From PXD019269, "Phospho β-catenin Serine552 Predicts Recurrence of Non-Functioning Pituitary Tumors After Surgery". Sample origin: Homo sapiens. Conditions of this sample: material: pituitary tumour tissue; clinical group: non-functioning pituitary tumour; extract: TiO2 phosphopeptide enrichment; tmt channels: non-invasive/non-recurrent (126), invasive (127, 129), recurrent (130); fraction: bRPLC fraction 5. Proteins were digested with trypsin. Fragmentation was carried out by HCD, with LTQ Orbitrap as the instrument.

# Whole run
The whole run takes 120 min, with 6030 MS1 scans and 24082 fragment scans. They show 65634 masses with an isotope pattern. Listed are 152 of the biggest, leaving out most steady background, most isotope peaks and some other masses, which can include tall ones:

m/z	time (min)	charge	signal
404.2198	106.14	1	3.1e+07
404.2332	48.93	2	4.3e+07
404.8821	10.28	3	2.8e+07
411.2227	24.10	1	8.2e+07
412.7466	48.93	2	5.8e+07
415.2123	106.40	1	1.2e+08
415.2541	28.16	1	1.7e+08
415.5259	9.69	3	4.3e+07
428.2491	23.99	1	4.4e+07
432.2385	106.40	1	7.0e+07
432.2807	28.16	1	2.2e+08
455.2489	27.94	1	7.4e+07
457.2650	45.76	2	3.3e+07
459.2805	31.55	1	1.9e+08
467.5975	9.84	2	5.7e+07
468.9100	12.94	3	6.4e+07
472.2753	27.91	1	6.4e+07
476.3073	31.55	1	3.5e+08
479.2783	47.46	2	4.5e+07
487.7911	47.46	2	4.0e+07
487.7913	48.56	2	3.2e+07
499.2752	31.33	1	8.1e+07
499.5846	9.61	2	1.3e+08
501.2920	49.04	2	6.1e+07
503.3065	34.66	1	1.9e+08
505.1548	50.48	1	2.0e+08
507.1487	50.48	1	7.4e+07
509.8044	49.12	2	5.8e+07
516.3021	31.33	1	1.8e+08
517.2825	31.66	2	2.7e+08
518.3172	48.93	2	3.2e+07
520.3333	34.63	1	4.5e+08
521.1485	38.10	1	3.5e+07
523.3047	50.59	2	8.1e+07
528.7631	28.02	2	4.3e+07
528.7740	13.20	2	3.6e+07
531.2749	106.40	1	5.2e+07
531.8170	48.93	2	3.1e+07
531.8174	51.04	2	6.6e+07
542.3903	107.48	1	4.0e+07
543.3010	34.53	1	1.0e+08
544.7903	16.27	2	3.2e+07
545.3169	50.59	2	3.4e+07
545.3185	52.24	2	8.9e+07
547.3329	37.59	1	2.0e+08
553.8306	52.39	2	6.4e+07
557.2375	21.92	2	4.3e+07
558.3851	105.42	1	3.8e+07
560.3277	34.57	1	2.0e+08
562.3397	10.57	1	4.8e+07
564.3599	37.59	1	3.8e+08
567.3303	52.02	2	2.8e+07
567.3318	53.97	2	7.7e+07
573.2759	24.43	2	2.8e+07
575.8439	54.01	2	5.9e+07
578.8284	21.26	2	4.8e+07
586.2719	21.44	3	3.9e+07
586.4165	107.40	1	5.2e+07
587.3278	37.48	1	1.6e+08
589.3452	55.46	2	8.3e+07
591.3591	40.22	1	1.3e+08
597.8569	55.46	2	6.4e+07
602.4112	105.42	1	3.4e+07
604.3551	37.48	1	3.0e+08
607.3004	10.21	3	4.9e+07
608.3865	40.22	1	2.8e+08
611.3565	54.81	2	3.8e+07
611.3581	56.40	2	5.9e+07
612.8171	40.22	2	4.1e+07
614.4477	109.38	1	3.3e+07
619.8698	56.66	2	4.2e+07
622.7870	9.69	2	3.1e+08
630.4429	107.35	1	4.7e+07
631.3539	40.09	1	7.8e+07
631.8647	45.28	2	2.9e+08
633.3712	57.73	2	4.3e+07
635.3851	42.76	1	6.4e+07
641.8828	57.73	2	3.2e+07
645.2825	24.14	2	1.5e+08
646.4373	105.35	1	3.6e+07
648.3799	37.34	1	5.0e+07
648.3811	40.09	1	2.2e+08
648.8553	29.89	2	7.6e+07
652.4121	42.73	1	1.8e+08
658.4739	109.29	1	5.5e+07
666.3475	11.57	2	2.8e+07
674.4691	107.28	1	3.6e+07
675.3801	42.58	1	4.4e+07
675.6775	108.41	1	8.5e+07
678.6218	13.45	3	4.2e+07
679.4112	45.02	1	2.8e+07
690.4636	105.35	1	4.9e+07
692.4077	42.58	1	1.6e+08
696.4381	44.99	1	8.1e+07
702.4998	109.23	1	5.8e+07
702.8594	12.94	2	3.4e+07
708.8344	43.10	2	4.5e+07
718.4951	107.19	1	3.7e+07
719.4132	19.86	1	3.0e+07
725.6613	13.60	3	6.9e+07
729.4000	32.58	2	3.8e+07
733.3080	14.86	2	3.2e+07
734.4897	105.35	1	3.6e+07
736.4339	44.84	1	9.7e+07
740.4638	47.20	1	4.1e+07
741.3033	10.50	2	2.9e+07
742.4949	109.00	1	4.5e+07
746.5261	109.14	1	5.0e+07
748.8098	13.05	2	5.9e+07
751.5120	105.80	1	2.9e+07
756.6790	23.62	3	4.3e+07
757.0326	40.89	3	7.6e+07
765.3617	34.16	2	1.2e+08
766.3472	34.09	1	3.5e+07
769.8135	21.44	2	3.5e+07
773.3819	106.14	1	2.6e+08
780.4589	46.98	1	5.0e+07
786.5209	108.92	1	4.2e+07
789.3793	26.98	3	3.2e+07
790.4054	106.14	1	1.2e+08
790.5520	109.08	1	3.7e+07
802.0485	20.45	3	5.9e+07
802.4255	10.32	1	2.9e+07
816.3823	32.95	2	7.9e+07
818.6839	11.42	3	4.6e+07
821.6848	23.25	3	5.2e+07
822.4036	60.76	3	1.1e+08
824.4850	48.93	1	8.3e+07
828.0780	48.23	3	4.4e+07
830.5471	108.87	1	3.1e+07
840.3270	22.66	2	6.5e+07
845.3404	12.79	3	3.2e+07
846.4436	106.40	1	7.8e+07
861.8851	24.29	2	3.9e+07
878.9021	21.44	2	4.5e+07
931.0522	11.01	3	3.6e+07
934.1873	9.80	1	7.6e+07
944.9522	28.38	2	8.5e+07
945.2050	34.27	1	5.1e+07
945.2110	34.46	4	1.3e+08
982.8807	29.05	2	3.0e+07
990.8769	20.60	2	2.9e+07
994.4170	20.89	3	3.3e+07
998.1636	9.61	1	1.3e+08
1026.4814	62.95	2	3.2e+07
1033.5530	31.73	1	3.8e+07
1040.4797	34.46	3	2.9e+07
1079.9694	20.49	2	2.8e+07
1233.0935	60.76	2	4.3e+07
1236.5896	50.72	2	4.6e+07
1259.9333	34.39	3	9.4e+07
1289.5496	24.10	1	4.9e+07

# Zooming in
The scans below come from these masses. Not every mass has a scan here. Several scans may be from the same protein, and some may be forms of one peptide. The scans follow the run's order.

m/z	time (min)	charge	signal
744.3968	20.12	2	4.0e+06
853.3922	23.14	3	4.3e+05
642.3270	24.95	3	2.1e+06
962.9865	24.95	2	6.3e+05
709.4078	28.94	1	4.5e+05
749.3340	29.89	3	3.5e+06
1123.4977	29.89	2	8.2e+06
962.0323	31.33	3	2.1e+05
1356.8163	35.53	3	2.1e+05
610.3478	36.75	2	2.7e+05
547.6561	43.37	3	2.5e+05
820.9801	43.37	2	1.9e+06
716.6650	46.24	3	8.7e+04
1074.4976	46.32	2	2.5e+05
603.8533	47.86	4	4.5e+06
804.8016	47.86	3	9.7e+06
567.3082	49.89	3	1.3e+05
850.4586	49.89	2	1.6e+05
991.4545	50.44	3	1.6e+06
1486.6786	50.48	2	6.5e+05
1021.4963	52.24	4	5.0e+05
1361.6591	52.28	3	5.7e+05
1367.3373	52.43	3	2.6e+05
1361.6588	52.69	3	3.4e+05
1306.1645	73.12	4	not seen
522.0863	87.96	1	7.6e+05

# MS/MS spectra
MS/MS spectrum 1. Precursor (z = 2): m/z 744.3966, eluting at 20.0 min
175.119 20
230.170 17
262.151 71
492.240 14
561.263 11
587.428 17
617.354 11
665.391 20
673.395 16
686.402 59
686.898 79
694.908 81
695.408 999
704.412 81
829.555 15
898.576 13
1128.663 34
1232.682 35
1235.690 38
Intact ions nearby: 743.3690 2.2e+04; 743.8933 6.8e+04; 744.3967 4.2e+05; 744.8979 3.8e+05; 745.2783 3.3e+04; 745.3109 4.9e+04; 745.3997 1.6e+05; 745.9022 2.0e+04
Proposed peptide: (+229.16)-K(+229.16)LES(+79.97)TESR
Assignment confidence: 0.98
Also possible: none found
Annotation:
precursor-H3PO4²⁺ 695.408
y2 262.151
b6-H3PO4 1128.663
y1 175.119
tag ion 230.170
b1 587.428
b3 829.555
y4 492.240
b4-H3PO4 898.576
y5-H3PO4 561.263

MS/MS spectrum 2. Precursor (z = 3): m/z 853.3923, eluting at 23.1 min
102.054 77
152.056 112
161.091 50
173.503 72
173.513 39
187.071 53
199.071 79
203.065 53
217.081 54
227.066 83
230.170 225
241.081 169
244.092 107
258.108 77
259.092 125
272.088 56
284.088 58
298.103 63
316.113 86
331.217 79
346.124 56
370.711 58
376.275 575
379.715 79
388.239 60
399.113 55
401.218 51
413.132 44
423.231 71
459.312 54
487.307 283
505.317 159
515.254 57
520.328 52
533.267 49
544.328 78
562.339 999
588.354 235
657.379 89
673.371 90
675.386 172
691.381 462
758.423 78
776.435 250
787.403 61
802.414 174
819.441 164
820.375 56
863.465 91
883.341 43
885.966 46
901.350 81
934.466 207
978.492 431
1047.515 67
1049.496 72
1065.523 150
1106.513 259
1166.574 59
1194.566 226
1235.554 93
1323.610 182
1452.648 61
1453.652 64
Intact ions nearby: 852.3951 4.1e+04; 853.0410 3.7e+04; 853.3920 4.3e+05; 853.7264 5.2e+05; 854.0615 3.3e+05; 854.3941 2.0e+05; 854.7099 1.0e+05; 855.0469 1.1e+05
Proposed peptide: (+229.16)-TGVTSTSDSEEEGDDQEGEK(+229.16)
Assignment confidence: 0.99
Also possible: none found
Annotation:
y3 562.339
y1 376.275
y4 691.381
b8 978.492
b3 487.307
y8 1106.513
b6 776.435
b4 588.354
b10 1194.566
tag ion 230.170
y6 934.466
b11 1323.610
y5-NH3 802.414
b5 675.386
EE-H2O internal 241.081
y5 819.441
y2 505.317
b9 1065.523
EE internal 259.092
DQ internal 244.092
y9 1235.554
b7 863.465
y4-H2O 673.371
b5-H2O 657.379
EEG internal 316.113
SE-H2O internal 199.071
b1 331.217
y3-H2O 544.328
b6-H2O 758.423
QE internal 258.108
imm(E) 102.054
y7 1049.496
b9-H2O 1047.515
b12 isotope 1453.652
EEG-H2O internal 298.103
b12 1452.648
b2 388.239
a10 1166.574
SEE internal 346.124
a3 459.312
SE internal 217.081
EG internal 187.071
SD internal 203.065
y5-H2O²⁺ 401.218

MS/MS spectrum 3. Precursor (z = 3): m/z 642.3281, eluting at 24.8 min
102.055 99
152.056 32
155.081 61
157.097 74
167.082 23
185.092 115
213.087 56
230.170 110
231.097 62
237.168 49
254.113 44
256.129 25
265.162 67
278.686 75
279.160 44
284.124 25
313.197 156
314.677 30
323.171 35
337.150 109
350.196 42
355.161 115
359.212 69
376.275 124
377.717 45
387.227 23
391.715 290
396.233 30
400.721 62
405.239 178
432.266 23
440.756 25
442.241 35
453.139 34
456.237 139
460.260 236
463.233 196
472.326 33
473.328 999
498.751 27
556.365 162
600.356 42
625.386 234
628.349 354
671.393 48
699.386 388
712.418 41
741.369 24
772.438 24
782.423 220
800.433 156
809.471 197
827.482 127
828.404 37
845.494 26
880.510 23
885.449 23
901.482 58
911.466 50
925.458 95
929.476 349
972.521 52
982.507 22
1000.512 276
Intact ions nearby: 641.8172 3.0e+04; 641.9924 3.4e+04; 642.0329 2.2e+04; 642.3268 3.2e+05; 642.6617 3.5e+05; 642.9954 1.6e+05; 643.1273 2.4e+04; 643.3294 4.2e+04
Proposed peptide: (+229.16)-ETPAATEAPSST(+79.97)PK(+229.16)
Assignment confidence: 0.98
Also possible: none found
Annotation:
y2 473.328
b5 699.386
b4 628.349
b7 929.476
b8 1000.512
b2 460.260
b6-H2O 782.423
y6²⁺ 463.233
y3-H3PO4 556.365
b6 800.433
y6-H3PO4 827.482
y1 376.275
PS internal 185.092
tag ion 230.170
imm(E) 102.055
y6 925.458
y3-H3PO4²⁺ 278.686
PS-CO internal 157.097
b1 359.212
TE internal 231.097
a7 901.482
TE-H2O internal 213.087
a8 972.521
b7-H2O 911.466
y2²⁺ 237.168
a5 671.393
a4 600.356
y5 828.404
PSST(+79.97) internal 453.139
y7²⁺ 498.751
APS internal 256.129
a6 772.438
y4 741.369
a2 432.266
PS-H2O internal 167.082
b8-H2O 982.507

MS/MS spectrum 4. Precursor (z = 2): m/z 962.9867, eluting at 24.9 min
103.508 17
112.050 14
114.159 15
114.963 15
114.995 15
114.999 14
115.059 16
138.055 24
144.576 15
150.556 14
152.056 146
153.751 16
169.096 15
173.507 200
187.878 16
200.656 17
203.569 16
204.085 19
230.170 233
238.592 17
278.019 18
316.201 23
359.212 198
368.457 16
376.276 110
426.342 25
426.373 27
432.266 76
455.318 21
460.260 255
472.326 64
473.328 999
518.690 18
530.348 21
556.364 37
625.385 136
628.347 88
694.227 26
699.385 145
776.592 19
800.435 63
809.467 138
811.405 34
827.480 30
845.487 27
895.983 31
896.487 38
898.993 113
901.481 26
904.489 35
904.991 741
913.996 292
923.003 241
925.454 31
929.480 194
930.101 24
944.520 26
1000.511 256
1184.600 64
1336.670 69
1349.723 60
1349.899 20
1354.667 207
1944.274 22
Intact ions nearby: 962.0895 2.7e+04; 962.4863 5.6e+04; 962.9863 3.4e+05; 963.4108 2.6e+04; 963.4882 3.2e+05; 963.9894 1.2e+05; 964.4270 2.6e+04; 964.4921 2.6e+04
The same neutral mass as scan 3, in a different charge state and at about the same time. The peaks in common include that scan's b4, b5, b6, b7, b8, y1, y2 and y6.
Proposed peptide: (+229.16)-ETPAATEAPSST(+79.97)PK(+229.16)
Assignment confidence: 0.90
Also possible: (+229.16)-ETPAATEAPSS(+79.97)TPK(+229.16) (prob. 0.05)
Annotation under the best match:
y2 473.328
precursor-H3PO4²⁺ 913.996
b8 1000.511
b2 460.260
tag ion 230.170
b12-H3PO4 1354.667
b1 359.212
b7 929.480
b5 699.385
y1 376.276
b4 628.347
a2 432.266
b10 1184.600
b6 800.435
y3-H3PO4 556.364
y6 925.454
y6-H3PO4 827.480
a7 901.481
y2-H2O 455.318
PA internal 169.096

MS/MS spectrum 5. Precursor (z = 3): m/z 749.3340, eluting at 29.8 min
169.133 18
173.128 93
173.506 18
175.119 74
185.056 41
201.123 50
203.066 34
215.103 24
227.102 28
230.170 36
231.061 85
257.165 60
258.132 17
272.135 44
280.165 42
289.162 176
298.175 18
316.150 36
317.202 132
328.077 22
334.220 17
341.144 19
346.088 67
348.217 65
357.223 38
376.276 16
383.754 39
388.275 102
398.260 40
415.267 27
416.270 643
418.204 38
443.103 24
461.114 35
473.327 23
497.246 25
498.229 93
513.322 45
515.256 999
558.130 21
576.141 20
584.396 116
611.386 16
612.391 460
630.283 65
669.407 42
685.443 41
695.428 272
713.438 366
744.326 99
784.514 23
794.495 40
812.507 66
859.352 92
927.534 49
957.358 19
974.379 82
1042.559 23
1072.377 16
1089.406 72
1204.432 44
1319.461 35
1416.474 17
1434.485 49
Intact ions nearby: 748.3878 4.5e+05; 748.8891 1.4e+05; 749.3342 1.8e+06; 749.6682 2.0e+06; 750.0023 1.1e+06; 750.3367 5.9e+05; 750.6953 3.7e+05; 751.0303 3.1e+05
Proposed peptide: (+229.16)-SVPVTVDDDDDDNDPENR
Assignment confidence: 0.99
Also possible: none found
Annotation:
y4 515.256
b2 416.270
b4 612.391
b5 713.438
b5-H2O 695.428
y2 289.162
b1 317.202
a4 584.396
a2 388.275
y6 744.326
y4-NH3 498.229
VT-CO internal 173.128
y7 859.352
DD internal 231.061
y8 974.379
y1 175.119
y9 1089.406
DDD internal 346.088
b6 812.507
y5 630.283
VT internal 201.123
y12 1434.485
b7 927.534
b3 513.322
y10 1204.432
y2-NH3 272.135
PVT-H2O internal 280.165
a5 685.443
b2-H2O 398.260
b6-H2O 794.495
y3 418.204
tag ion 230.170
TVD internal 316.150
y11 1319.461
DDDD internal 461.114
DD-CO internal 203.066
PE internal 227.102
y4-H2O 497.246
VD internal 215.103
a6 784.514
b8 1042.559
PEN internal 341.144
y8-NH3 957.358
PVT internal 298.175
y4²⁺ 258.132
y12-H2O 1416.474
y9-NH3 1072.377

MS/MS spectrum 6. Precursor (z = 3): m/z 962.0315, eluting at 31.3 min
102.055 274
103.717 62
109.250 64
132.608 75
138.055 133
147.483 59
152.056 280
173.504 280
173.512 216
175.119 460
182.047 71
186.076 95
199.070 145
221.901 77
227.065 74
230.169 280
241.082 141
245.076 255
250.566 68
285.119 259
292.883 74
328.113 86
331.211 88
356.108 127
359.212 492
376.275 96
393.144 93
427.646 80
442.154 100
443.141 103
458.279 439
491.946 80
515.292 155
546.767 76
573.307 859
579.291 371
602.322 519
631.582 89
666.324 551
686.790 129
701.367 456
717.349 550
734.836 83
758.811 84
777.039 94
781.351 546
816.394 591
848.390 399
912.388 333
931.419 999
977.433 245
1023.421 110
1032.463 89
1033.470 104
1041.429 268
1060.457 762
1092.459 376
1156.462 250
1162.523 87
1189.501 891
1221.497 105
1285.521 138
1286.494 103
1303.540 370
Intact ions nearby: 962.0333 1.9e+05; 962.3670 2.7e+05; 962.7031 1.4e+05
Proposed peptide: (+229.16)-EVDQDDEENS(+79.97)EEDEMDSGTM(+15.99)VR
Assignment confidence: 0.99
Also possible: none found
Annotation:
b6 931.419
b8 1189.501
b3 573.307
b7 1060.457
b5 816.394
y6 666.324
y7-CH4SO 717.349
y7 781.351
y6-CH4SO 602.322
b1 359.212
y1 175.119
b4 701.367
b2 458.279
y8-CH4SO 848.390
y10-CH4SO 1092.459
y5 579.291
b9 1303.540
y8 912.388
tag ion 230.169
imm(E) 102.055
y9 1041.429
DE internal 245.076
y10 1156.462
y9-CH4SO 977.433
y5-CH4SO 515.292
y9-H2O 1023.421
y11-CH4SO 1221.497
a7 isotope 1033.470
SGTM(+15.99) internal 393.144
a7 1032.463
DE-H2O internal 227.065

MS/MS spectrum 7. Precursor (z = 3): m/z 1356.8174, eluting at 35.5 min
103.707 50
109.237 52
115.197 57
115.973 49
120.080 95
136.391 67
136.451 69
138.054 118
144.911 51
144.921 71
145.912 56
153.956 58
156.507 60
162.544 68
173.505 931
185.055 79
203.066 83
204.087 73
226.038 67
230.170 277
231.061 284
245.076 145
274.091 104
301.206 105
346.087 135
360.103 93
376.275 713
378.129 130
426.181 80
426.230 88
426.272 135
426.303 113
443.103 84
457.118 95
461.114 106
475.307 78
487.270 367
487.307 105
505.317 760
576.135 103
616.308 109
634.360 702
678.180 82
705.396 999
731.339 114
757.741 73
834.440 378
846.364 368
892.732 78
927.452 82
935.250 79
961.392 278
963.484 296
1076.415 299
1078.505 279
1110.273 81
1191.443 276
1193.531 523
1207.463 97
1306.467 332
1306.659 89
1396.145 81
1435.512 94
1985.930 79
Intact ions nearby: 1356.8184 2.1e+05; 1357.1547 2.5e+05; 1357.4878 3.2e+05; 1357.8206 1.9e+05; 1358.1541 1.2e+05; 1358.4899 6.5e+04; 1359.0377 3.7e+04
Proposed peptide: (+229.16)-AADEDDDDDDEEDDDEDDDDDDFDDEEAEEK(+229.16)
Assignment confidence: 0.99
Also possible: none found
Annotation:
y4 705.396
y2 505.317
y1 376.275
y3 634.360
y8 1193.531
y5 834.440
b6 846.364
b3 487.270
b10 1306.467
b8 1076.415
y6 963.484
DD internal 231.061
y7 1078.505
b7 961.392
tag ion 230.170
b9 1191.443
DE internal 245.076
DDD internal 346.087
DDF internal 378.129
b5 731.339
b4 616.308
DDDD internal 461.114
b1 301.206
y2-H2O 487.307
imm(F) 120.080
b11 1435.512
DED internal 360.103
DD-CO internal 203.066

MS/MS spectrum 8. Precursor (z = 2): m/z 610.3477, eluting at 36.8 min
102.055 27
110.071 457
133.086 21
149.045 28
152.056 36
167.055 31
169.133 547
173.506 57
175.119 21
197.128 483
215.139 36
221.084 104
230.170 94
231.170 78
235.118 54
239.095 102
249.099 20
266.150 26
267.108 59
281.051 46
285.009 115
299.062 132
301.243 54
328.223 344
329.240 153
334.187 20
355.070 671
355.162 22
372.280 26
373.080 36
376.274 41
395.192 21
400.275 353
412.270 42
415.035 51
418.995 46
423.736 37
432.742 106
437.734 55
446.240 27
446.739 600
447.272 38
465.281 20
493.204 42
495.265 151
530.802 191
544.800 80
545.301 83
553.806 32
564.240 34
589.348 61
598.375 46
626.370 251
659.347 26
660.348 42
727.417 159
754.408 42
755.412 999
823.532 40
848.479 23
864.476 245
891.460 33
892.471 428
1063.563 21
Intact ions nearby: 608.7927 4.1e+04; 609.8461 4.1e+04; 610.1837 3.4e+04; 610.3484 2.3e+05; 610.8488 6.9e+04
Proposed peptide: (+229.16)-VAPEEHPVL
Assignment confidence: 0.99
Also possible: none found
Annotation:
b5 755.412
b6²⁺ 446.739
PV-CO internal 169.133
PV internal 197.128
imm(H) 110.071
b6 892.471
b2 400.275
y3 328.223
b4 626.370
a6 864.476
a5 727.417
b1 329.240
b7²⁺ 495.265
tag ion 230.170
b8²⁺ isotope 545.301
b8²⁺ 544.800
y2 231.170
EH internal 267.108
b6-H2O²⁺ 437.734
HP internal 235.118
a1 301.243
a4 598.375
PEEH internal 493.204
y4-H2O 447.272
y8 891.460
imm(E) 102.055
a2 372.280
y4 465.281
HPV internal 334.187
EH-H2O internal 249.099

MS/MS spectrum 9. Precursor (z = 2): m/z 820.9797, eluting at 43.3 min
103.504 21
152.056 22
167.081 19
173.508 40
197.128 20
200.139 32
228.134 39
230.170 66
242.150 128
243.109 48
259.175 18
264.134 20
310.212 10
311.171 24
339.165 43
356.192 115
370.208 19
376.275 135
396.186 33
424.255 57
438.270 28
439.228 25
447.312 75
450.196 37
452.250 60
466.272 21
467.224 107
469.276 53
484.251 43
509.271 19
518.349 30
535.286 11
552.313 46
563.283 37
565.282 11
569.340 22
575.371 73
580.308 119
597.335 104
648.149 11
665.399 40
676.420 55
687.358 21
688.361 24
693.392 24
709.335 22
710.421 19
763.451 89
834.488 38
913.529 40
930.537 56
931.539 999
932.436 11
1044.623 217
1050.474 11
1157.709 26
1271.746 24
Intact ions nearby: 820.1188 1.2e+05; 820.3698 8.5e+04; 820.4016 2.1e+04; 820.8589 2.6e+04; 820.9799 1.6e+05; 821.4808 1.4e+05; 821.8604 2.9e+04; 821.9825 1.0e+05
Proposed peptide: GALQNIIPASTGAAK(+229.16)
Assignment confidence: 0.99
Also possible: none found
Annotation:
y8 931.539
y9 1044.623
y1 376.275
b3 242.150
b6-NH3 580.308
LQN internal 356.192
b5-NH3 467.224
b6 597.335
y6 763.451
y2 447.312
y4 575.371
tag ion 230.170
y5 676.420
LQNI internal 469.276
QN internal 243.109
b5 484.251
y8-H2O 913.529
NI internal 228.134
y7 834.488
NI-CO internal 200.139
y3 518.349
NIIP internal 438.270
y10 1157.709
y11 1271.746
b7-NH3 693.392
a6 569.340
y8²⁺ 466.272
b4 370.208
b7 710.421

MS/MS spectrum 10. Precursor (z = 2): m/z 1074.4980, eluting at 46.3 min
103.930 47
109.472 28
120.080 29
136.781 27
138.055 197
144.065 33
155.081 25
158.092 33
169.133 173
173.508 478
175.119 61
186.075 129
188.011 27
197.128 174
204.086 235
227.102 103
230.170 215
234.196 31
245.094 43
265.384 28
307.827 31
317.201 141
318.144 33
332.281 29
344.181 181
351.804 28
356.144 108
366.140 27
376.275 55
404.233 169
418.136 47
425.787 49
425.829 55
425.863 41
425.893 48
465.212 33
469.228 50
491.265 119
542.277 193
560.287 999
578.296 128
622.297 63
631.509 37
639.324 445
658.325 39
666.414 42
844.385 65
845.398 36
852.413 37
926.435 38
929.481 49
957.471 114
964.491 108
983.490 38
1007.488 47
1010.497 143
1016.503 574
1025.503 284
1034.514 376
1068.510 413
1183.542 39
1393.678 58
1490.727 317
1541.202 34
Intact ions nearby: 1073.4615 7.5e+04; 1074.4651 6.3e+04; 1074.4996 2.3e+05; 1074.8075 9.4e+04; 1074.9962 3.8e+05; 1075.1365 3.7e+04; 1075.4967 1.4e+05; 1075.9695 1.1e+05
Proposed peptide: (+229.16)-SSSS(+79.97)PPIDAASAEPYGFR
Assignment confidence: 0.99
Also possible: none found
Annotation:
b4-H3PO4 560.287
y5 639.324
y10 1068.510
y14 1490.727
precursor-H3PO4²⁺ 1025.503
tag ion 230.170
y4 542.277
b2 404.233
b1 317.201
b3 491.265
EP internal 227.102
y5-NH3 622.297
y1 175.119
y13 1393.678
y11 1183.542
y8 926.435
PYGF internal 465.212
y1-NH3 158.092
PYG internal 318.144
imm(F) 120.080

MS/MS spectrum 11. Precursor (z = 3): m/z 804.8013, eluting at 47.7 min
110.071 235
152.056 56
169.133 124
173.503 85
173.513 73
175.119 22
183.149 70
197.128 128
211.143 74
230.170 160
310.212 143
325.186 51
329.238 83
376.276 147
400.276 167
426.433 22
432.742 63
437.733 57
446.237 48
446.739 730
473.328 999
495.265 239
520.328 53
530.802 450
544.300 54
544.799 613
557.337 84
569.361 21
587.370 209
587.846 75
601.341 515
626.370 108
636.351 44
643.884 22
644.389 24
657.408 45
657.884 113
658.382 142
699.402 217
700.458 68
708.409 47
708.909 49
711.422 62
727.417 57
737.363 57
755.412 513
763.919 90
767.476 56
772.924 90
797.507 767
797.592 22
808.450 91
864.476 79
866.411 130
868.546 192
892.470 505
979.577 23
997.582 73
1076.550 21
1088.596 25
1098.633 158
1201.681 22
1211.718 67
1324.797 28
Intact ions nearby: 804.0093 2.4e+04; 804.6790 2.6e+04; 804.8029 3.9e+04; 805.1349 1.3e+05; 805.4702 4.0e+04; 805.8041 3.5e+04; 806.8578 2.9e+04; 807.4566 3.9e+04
Relative to scan 8, this peptide measures about 1192.70 Da heavier. The peaks in common include scan 8's b1, b2, b4, b5, b6, b6²⁺, b7²⁺ and b8²⁺.
Proposed peptide: (+229.16)-VAPEEHPVLLTEAPLNPK(+229.16)
Assignment confidence: 0.99
Also possible: none found
Annotation:
y2 473.328
y5 797.507
b6²⁺ 446.739
b8²⁺ 544.799
b9²⁺ 601.341
b5 755.412
b6 892.470
b7²⁺ 495.265
imm(H) 110.071
b11-H2O²⁺ 699.402
y3 587.370
y6 868.546
b2 400.276
tag ion 230.170
y8 1098.633
y1 376.276
PVL internal 310.212
b10²⁺ isotope 658.382
PV internal 197.128
PV-CO internal 169.133
b10²⁺ 657.884
b4 626.370
b13²⁺ 808.450
b12²⁺ 772.924
b12-H2O²⁺ 763.919
b1 329.238
a6 864.476
PL internal 211.143
y7 997.582
PL-CO internal 183.149
y4 700.458
y9 1211.718
a5 727.417
b6-H2O²⁺ 437.733
PLN internal 325.186
b11²⁺ isotope 708.909
b11²⁺ 708.409
y10 1324.797
b8 1088.596
y7-H2O 979.577
b9 1201.681
y3-H2O 569.361

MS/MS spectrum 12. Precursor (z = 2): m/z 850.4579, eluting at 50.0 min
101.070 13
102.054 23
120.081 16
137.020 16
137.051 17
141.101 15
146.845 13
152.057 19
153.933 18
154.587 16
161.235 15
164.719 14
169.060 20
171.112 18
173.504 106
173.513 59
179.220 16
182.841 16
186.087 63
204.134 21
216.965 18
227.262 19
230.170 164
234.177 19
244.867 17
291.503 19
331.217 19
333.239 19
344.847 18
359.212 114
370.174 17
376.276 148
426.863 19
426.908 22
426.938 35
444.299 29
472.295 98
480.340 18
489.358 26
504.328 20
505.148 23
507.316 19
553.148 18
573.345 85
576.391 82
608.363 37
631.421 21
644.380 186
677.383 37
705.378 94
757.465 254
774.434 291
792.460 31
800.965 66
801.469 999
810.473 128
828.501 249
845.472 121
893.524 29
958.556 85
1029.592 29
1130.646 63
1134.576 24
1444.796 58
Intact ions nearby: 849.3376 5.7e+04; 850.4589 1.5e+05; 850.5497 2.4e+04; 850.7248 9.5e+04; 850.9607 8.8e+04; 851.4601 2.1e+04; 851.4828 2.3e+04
Proposed peptide: (+229.16)-EITALAPS(+79.97)TMK(+229.16)
Assignment confidence: 0.98
Also possible: none found
Annotation:
precursor-H3PO4²⁺ 801.469
y5-H3PO4 774.434
b5 757.465
b6 828.501
b4 644.380
tag ion 230.170
y1 376.276
y6-H3PO4 845.472
b1 359.212
b2 472.295
b3 573.345
y7-H3PO4 958.556
y9-H3PO4 1130.646
y4-H3PO4 677.383
y3 608.363
a2 444.299
y8-H3PO4 1029.592
imm(E) 102.054
a1 331.217
y2 507.316

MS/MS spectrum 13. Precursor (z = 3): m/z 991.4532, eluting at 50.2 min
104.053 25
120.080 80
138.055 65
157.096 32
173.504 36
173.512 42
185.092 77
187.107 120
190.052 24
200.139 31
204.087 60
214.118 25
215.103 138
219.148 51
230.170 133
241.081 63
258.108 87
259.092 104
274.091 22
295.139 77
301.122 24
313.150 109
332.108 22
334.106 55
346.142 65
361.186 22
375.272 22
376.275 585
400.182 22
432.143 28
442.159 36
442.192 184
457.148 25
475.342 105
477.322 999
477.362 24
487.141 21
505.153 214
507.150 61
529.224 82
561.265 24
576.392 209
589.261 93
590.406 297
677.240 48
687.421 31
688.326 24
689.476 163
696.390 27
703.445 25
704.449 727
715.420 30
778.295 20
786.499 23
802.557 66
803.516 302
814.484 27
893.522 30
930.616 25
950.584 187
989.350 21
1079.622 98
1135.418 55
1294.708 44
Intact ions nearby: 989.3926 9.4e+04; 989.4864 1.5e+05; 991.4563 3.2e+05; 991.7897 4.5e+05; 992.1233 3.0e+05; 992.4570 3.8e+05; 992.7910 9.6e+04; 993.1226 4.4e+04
Proposed peptide: DVMSDETNNEETESPSQEFVNITK(+229.16)
Assignment confidence: 0.99
Also possible: none found
Annotation:
y2 477.322
y4 704.449
y1 376.275
y5 803.516
y3 590.406
y6 950.584
PSQE internal 442.192
b2 215.103
tag ion 230.170
a2 187.107
PSQ internal 313.150
EE internal 259.092
y7 1079.622
PSQEF internal 589.261
QE internal 258.108
imm(F) 120.080
PSQ-H2O internal 295.139
SP internal 185.092
b3 346.142
EE-H2O internal 241.081
b10 1135.418
MSD internal 334.106
b6 677.240
y9 1294.708
SP-CO internal 157.096
y4-NH3 687.421
y10²⁺ 696.390
imm(M) 104.053
VN internal 214.118
PSQEFV internal 688.326
SDE internal 332.108
SPSQ internal 400.182
FVN internal 361.186
b9-NH3 989.350
b7 778.295

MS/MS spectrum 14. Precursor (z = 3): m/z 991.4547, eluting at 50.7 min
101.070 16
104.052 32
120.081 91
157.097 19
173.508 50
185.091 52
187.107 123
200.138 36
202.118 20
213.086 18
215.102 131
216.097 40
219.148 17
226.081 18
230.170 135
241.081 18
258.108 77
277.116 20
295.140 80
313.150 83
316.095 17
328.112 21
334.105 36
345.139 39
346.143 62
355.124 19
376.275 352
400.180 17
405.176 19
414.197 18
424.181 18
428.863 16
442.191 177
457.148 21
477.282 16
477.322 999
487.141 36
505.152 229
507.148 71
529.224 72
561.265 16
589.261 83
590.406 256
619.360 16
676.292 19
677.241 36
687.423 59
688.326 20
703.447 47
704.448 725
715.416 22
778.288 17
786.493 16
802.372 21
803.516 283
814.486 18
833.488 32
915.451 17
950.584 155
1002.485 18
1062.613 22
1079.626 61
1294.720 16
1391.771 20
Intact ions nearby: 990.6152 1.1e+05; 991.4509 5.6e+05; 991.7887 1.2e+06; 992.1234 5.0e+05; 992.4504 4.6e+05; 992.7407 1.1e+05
Same precursor as scan 13. Shared peaks include scan 13's y1, y2, y3, y4, y5, y6, y7 and y9.
Proposed peptide: DVMSDETNNEETESPSQEFVNITK(+229.16)
Assignment confidence: 0.99
Also possible: none found
Annotation:
y2 477.322
y4 704.448
y1 376.275
y5 803.516
y3 590.406
PSQE internal 442.191
y6 950.584
tag ion 230.170
b2 215.102
a2 187.107
imm(F) 120.081
PSQEF internal 589.261
PSQ internal 313.150
PSQ-H2O internal 295.140
QE internal 258.108
b3 346.143
y7 1079.626
y4-NH3 687.423
SP internal 185.091
TN internal 216.097
ETN internal 345.139
b6 677.241
MSD internal 334.105
imm(M) 104.052
PSQEFV internal 688.326
y10 1391.771
EF internal 277.116
SP-CO internal 157.097
QEF internal 405.176
MSD-H2O internal 316.095
b7 778.288
SPSQ internal 400.180
y5-NH3 786.493
imm(Q) 101.070
y9 1294.720

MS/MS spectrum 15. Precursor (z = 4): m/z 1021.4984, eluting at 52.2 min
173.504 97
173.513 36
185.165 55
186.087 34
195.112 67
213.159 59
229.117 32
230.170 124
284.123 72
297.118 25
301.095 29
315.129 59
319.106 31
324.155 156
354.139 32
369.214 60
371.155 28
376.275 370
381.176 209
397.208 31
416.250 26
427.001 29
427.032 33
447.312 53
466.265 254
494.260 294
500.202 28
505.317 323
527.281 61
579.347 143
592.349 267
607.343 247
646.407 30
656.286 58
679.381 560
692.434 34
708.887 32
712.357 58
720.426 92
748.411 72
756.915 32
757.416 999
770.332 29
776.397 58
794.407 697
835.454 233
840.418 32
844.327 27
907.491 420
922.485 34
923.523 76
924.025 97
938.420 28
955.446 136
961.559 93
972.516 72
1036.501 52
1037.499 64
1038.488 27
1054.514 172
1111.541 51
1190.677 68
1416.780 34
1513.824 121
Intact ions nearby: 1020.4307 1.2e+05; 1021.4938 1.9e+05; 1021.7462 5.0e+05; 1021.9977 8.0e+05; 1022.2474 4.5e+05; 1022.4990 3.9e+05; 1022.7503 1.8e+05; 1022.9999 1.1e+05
Proposed peptide: IVEGQGQGADVGPSADEVNNNTC(+57.02)SAVPPEGLLLDSSEK(+229.16)
Assignment confidence: 0.90
Also possible: none found
Annotation:
y12²⁺ 757.416
y5 794.407
y4 679.381
y6 907.491
y1 376.275
y2 505.317
PPEGL internal 494.260
y3 592.349
PPEGLL internal 607.343
PPEG internal 381.176
b11 1054.514
PPE internal 324.155
b10 955.446
tag ion 230.170
y12 1513.824
PEG internal 284.123
y12-H2O²⁺ 748.411
y9 1190.677
PP internal 195.112
b11-H2O isotope 1037.499
b5 527.281
EGQ internal 315.129
b2 213.159
y5-H2O 776.397
b7 712.357
a2 185.165
b11-H2O 1036.501
b12 1111.541
GQ internal 186.087
y11 1416.780
VE internal 229.117
b9 840.418
y11²⁺ 708.887
C(+57.02)SA internal 319.106
PEGL internal 397.208
C(+57.02)SA-H2O internal 301.095
b10-NH3 938.420
PSAD internal 371.155
EGQ-H2O internal 297.118

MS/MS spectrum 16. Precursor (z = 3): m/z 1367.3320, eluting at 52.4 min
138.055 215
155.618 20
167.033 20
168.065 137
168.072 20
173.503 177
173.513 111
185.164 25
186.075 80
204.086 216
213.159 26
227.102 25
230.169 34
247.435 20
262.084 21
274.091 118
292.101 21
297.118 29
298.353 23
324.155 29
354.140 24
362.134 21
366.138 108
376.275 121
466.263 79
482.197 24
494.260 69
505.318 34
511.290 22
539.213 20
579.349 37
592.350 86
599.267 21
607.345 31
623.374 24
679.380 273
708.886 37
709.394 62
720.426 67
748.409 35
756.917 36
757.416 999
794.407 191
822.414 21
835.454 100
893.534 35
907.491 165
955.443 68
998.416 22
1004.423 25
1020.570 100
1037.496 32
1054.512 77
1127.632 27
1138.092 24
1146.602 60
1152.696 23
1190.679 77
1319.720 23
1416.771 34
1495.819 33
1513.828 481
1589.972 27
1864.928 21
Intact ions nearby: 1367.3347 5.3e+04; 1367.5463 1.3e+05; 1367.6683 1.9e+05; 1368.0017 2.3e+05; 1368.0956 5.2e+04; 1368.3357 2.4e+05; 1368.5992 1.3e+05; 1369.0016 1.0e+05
Compared with scan 15, this peptide measures about 17.01 Da heavier. Shared peaks include that scan's y4, y5, y6, y9, y11, y11²⁺, y12 and y12²⁺.
Proposed peptide: (+229.16)-EGQGQGADVGPSADEVNNNTC(+57.02)SAVPPEGLLLDSSEK(+229.16)
Assignment confidence: 0.90
Also possible: none found
Annotation:
y12²⁺ 757.416
y12 1513.828
y4 679.380
y5 794.407
y6 907.491
y1 376.275
y7 1020.570
y3 592.350
y9 1190.679
PPEGL internal 494.260
y11²⁺ isotope 709.394
y11²⁺ 708.886
y12-H2O²⁺ 748.409
y11 1416.771
y2 505.318
tag ion 230.169
y12-H2O 1495.819
PPEGLL internal 607.345
PPE internal 324.155
PE internal 227.102
PEGLLL internal 623.374
y10 1319.720
TC(+57.02) internal 262.084
PSADEV internal 599.267

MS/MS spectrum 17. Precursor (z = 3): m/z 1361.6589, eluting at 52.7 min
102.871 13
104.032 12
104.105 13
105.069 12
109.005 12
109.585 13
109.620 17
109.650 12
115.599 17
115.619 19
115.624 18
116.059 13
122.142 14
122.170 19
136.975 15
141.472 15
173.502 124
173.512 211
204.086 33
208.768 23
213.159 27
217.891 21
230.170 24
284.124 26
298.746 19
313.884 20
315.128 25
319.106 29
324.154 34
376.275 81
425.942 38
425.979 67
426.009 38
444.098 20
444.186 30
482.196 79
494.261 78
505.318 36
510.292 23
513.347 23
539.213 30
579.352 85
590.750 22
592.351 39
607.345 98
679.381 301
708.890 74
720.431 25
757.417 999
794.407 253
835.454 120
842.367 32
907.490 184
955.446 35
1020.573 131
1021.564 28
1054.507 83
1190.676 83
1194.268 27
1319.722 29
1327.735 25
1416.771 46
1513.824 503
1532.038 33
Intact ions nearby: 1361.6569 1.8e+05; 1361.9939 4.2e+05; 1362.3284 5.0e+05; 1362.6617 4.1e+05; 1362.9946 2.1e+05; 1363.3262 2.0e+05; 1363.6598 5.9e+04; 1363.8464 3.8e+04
The same neutral mass as scan 15, in a different charge state and at about the same time. The peaks in common include that scan's y4, y5, y6, y9, y11, y11²⁺, y12 and y12²⁺.
Proposed peptide: IVEGQGQGADVGPSADEVNNNTC(+57.02)SAVPPEGLLLDSSEK(+229.16)
Assignment confidence: 0.90
Also possible: none found
Annotation:
y12²⁺ 757.417
y12 1513.824
y4 679.381
y5 794.407
y6 907.490
y7 1020.573
PPEGLL internal 607.345
b11 1054.507
y9 1190.676
y1 376.275
PPEGL internal 494.261
y11²⁺ 708.890
y11 1416.771
y3 592.351
y2 505.318
b10 955.446
PPE internal 324.154
NNNT internal 444.186
y10 1319.722
C(+57.02)SA internal 319.106
b2 213.159
PEG internal 284.124
EGQ internal 315.128
tag ion 230.170
PEGLL internal 510.292

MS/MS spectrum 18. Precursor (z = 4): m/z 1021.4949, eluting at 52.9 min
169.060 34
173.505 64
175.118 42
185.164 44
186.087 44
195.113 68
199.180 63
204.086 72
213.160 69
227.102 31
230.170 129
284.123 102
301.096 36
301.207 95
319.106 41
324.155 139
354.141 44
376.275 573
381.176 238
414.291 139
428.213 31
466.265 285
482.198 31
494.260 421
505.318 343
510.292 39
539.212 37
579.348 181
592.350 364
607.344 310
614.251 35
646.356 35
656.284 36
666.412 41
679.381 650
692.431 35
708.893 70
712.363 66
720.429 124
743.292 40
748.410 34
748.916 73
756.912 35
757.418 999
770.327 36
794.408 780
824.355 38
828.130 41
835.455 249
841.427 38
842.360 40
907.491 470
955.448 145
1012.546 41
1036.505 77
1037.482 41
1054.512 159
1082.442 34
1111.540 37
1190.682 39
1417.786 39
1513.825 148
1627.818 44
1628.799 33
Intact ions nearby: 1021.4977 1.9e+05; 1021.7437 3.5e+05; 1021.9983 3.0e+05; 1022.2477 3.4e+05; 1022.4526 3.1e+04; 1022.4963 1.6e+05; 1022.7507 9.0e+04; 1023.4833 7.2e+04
The same neutral mass as scan 17, in a different charge state and at about the same time. Recurring here: scan 17's y3, y4, y5, y6, y9, y11²⁺, y12 and y12²⁺.
Proposed peptide: IVEGQGQGADVGPSADEVNNNTC(+57.02)SAVPPEGLLLDSSEK(+229.16)
Assignment confidence: 0.90
Also possible: none found
Annotation:
y12²⁺ 757.418
y5 794.408
y4 679.381
y1 376.275
y6 907.491
PPEGL internal 494.260
y3 592.350
y2 505.318
PPEGLL internal 607.344
PPEG internal 381.176
b11 1054.512
y12 1513.825
b10 955.448
PPE internal 324.155
tag ion 230.170
PEG internal 284.123
b11-H2O 1036.505
y11²⁺ 708.893
b2 213.160
PP internal 195.113
b7 712.363
a2 185.164
GQ internal 186.087
C(+57.02)SA internal 319.106
b11-NH3 1037.482
PEGLL internal 510.292
y9 1190.682
b12 1111.540
C(+57.02)SA-H2O internal 301.096
y12-H2O²⁺ 748.410
PE internal 227.102

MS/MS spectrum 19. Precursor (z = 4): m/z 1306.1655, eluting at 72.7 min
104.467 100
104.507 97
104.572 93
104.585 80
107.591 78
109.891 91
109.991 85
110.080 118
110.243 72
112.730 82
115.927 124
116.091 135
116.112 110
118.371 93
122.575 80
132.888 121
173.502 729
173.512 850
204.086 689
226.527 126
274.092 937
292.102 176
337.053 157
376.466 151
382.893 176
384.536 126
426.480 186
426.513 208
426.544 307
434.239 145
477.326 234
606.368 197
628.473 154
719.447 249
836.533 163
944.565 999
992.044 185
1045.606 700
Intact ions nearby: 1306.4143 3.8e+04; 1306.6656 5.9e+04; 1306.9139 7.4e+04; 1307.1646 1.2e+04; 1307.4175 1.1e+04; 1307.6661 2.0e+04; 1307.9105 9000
Proposed peptide: (+229.16)-AIC(+57.02)VGPEN(+0.98)MQIMYPAIFDQLLAFVEFSC(+57.02)K(+229.16)PPQYGQLETK(+229.16)
Assignment confidence: 0.25
Also possible: (+229.16)-AIC(+57.02)VGPENMQIMYPAIFDQLLAFVEFSC(+57.02)K(+229.16)PPQYGQLETK(+229.16) with an M+1 precursor (prob. 0.10); (+229.16)-AIC(+57.02)VGPENMQIMYPAIFDQLLAFVEFSC(+57.02)K(+229.16)PPQYGQ(+0.98)LETK(+229.16) (prob. 0.10); (+229.16)-AIC(+57.02)VGPENMQIMYPAIFDQ(+0.98)LLAFVEFSC(+57.02)K(+229.16)PPQYGQLETK(+229.16) (prob. 0.05)
Annotation under the best match:
y4 719.447
y2 477.326
y3 606.368

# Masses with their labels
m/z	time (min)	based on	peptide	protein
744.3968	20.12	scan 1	(+229.16)-K(+229.16)LES(+79.97)TESR	LMNA
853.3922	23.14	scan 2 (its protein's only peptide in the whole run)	(+229.16)-TGVTSTSDSEEEGDDQEGEK(+229.16)	PSIP1 (rests on one peptide)
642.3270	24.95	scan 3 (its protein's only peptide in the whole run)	(+229.16)-ETPAATEAPSST(+79.97)PK(+229.16)	BASP1 (rests on one peptide)
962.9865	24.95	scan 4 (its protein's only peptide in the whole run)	(+229.16)-ETPAATEAPSST(+79.97)PK(+229.16) (site uncertain)	BASP1 (rests on one peptide)
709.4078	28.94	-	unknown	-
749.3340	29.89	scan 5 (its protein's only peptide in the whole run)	(+229.16)-SVPVTVDDDDDDNDPENR	ATRX (rests on one peptide)
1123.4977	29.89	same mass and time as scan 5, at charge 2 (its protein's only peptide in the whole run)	(+229.16)-SVPVTVDDDDDDNDPENR	ATRX (rests on one peptide)
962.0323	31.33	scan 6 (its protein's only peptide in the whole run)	(+229.16)-EVDQDDEENS(+79.97)EEDEMDSGTM(+15.99)VR	STK4 (rests on one peptide)
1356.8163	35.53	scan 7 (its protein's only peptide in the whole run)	(+229.16)-AADEDDDDDDEEDDDEDDDDDDFDDEEAEEK(+229.16)	NPM1 (rests on one peptide)
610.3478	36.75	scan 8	(+229.16)-VAPEEHPVL	ACTG1 (or a close relative)
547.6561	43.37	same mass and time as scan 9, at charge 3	GALQNIIPASTGAAK(+229.16)	GAPDH
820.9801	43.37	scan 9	GALQNIIPASTGAAK(+229.16)	GAPDH
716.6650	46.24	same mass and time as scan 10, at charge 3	(+229.16)-SSSS(+79.97)PPIDAASAEPYGFR	MAP1B
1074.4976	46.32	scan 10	(+229.16)-SSSS(+79.97)PPIDAASAEPYGFR	MAP1B
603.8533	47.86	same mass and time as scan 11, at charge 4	(+229.16)-VAPEEHPVLLTEAPLNPK(+229.16)	ACTG1 (or a close relative)
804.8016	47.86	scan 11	(+229.16)-VAPEEHPVLLTEAPLNPK(+229.16)	ACTG1 (or a close relative)
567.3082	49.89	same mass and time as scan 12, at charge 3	(+229.16)-EITALAPS(+79.97)TMK(+229.16)	ACTG1 (or a close relative)
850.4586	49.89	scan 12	(+229.16)-EITALAPS(+79.97)TMK(+229.16)	ACTG1 (or a close relative)
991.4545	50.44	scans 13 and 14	DVMSDETNNEETESPSQEFVNITK(+229.16)	MAP1B
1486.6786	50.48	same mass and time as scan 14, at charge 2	DVMSDETNNEETESPSQEFVNITK(+229.16)	MAP1B
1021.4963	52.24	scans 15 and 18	IVEGQGQGADVGPSADEVNNNTC(+57.02)SAVPPEGLLLDSSEK(+229.16)	KIF1A
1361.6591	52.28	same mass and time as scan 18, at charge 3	IVEGQGQGADVGPSADEVNNNTC(+57.02)SAVPPEGLLLDSSEK(+229.16)	KIF1A
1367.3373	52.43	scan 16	(+229.16)-EGQGQGADVGPSADEVNNNTC(+57.02)SAVPPEGLLLDSSEK(+229.16)	KIF1A
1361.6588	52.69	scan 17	IVEGQGQGADVGPSADEVNNNTC(+57.02)SAVPPEGLLLDSSEK(+229.16)	KIF1A
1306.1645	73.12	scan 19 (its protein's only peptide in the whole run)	(+229.16)-AIC(+57.02)VGPEN(+0.98)MQIMYPAIFDQLLAFVEFSC(+57.02)K(+229.16)PPQYGQLETK(+229.16) (only a guess)	MON2, if the peptide is right (rests on one peptide)
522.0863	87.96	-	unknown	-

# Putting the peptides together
- Scans 8, 11 and 12: 3 peptides of Actin, cytoplasmic 2 (ACTG1, P63261). These scans cover residues 96-113 and 316-326 of its 375 residues. Each could also come from a close relative.
- Scans 10, 13 and 14: 2 peptides of Microtubule-associated protein 1B (MAP1B, P46821). These scans cover residues 1141-1164 and 1816-1833 of its 2468 residues.
- Scans 15, 16, 17 and 18: 2 peptides of Kinesin-like protein KIF1A (KIF1A, Q12756). These scans cover residues 943-980 of its 1690 residues.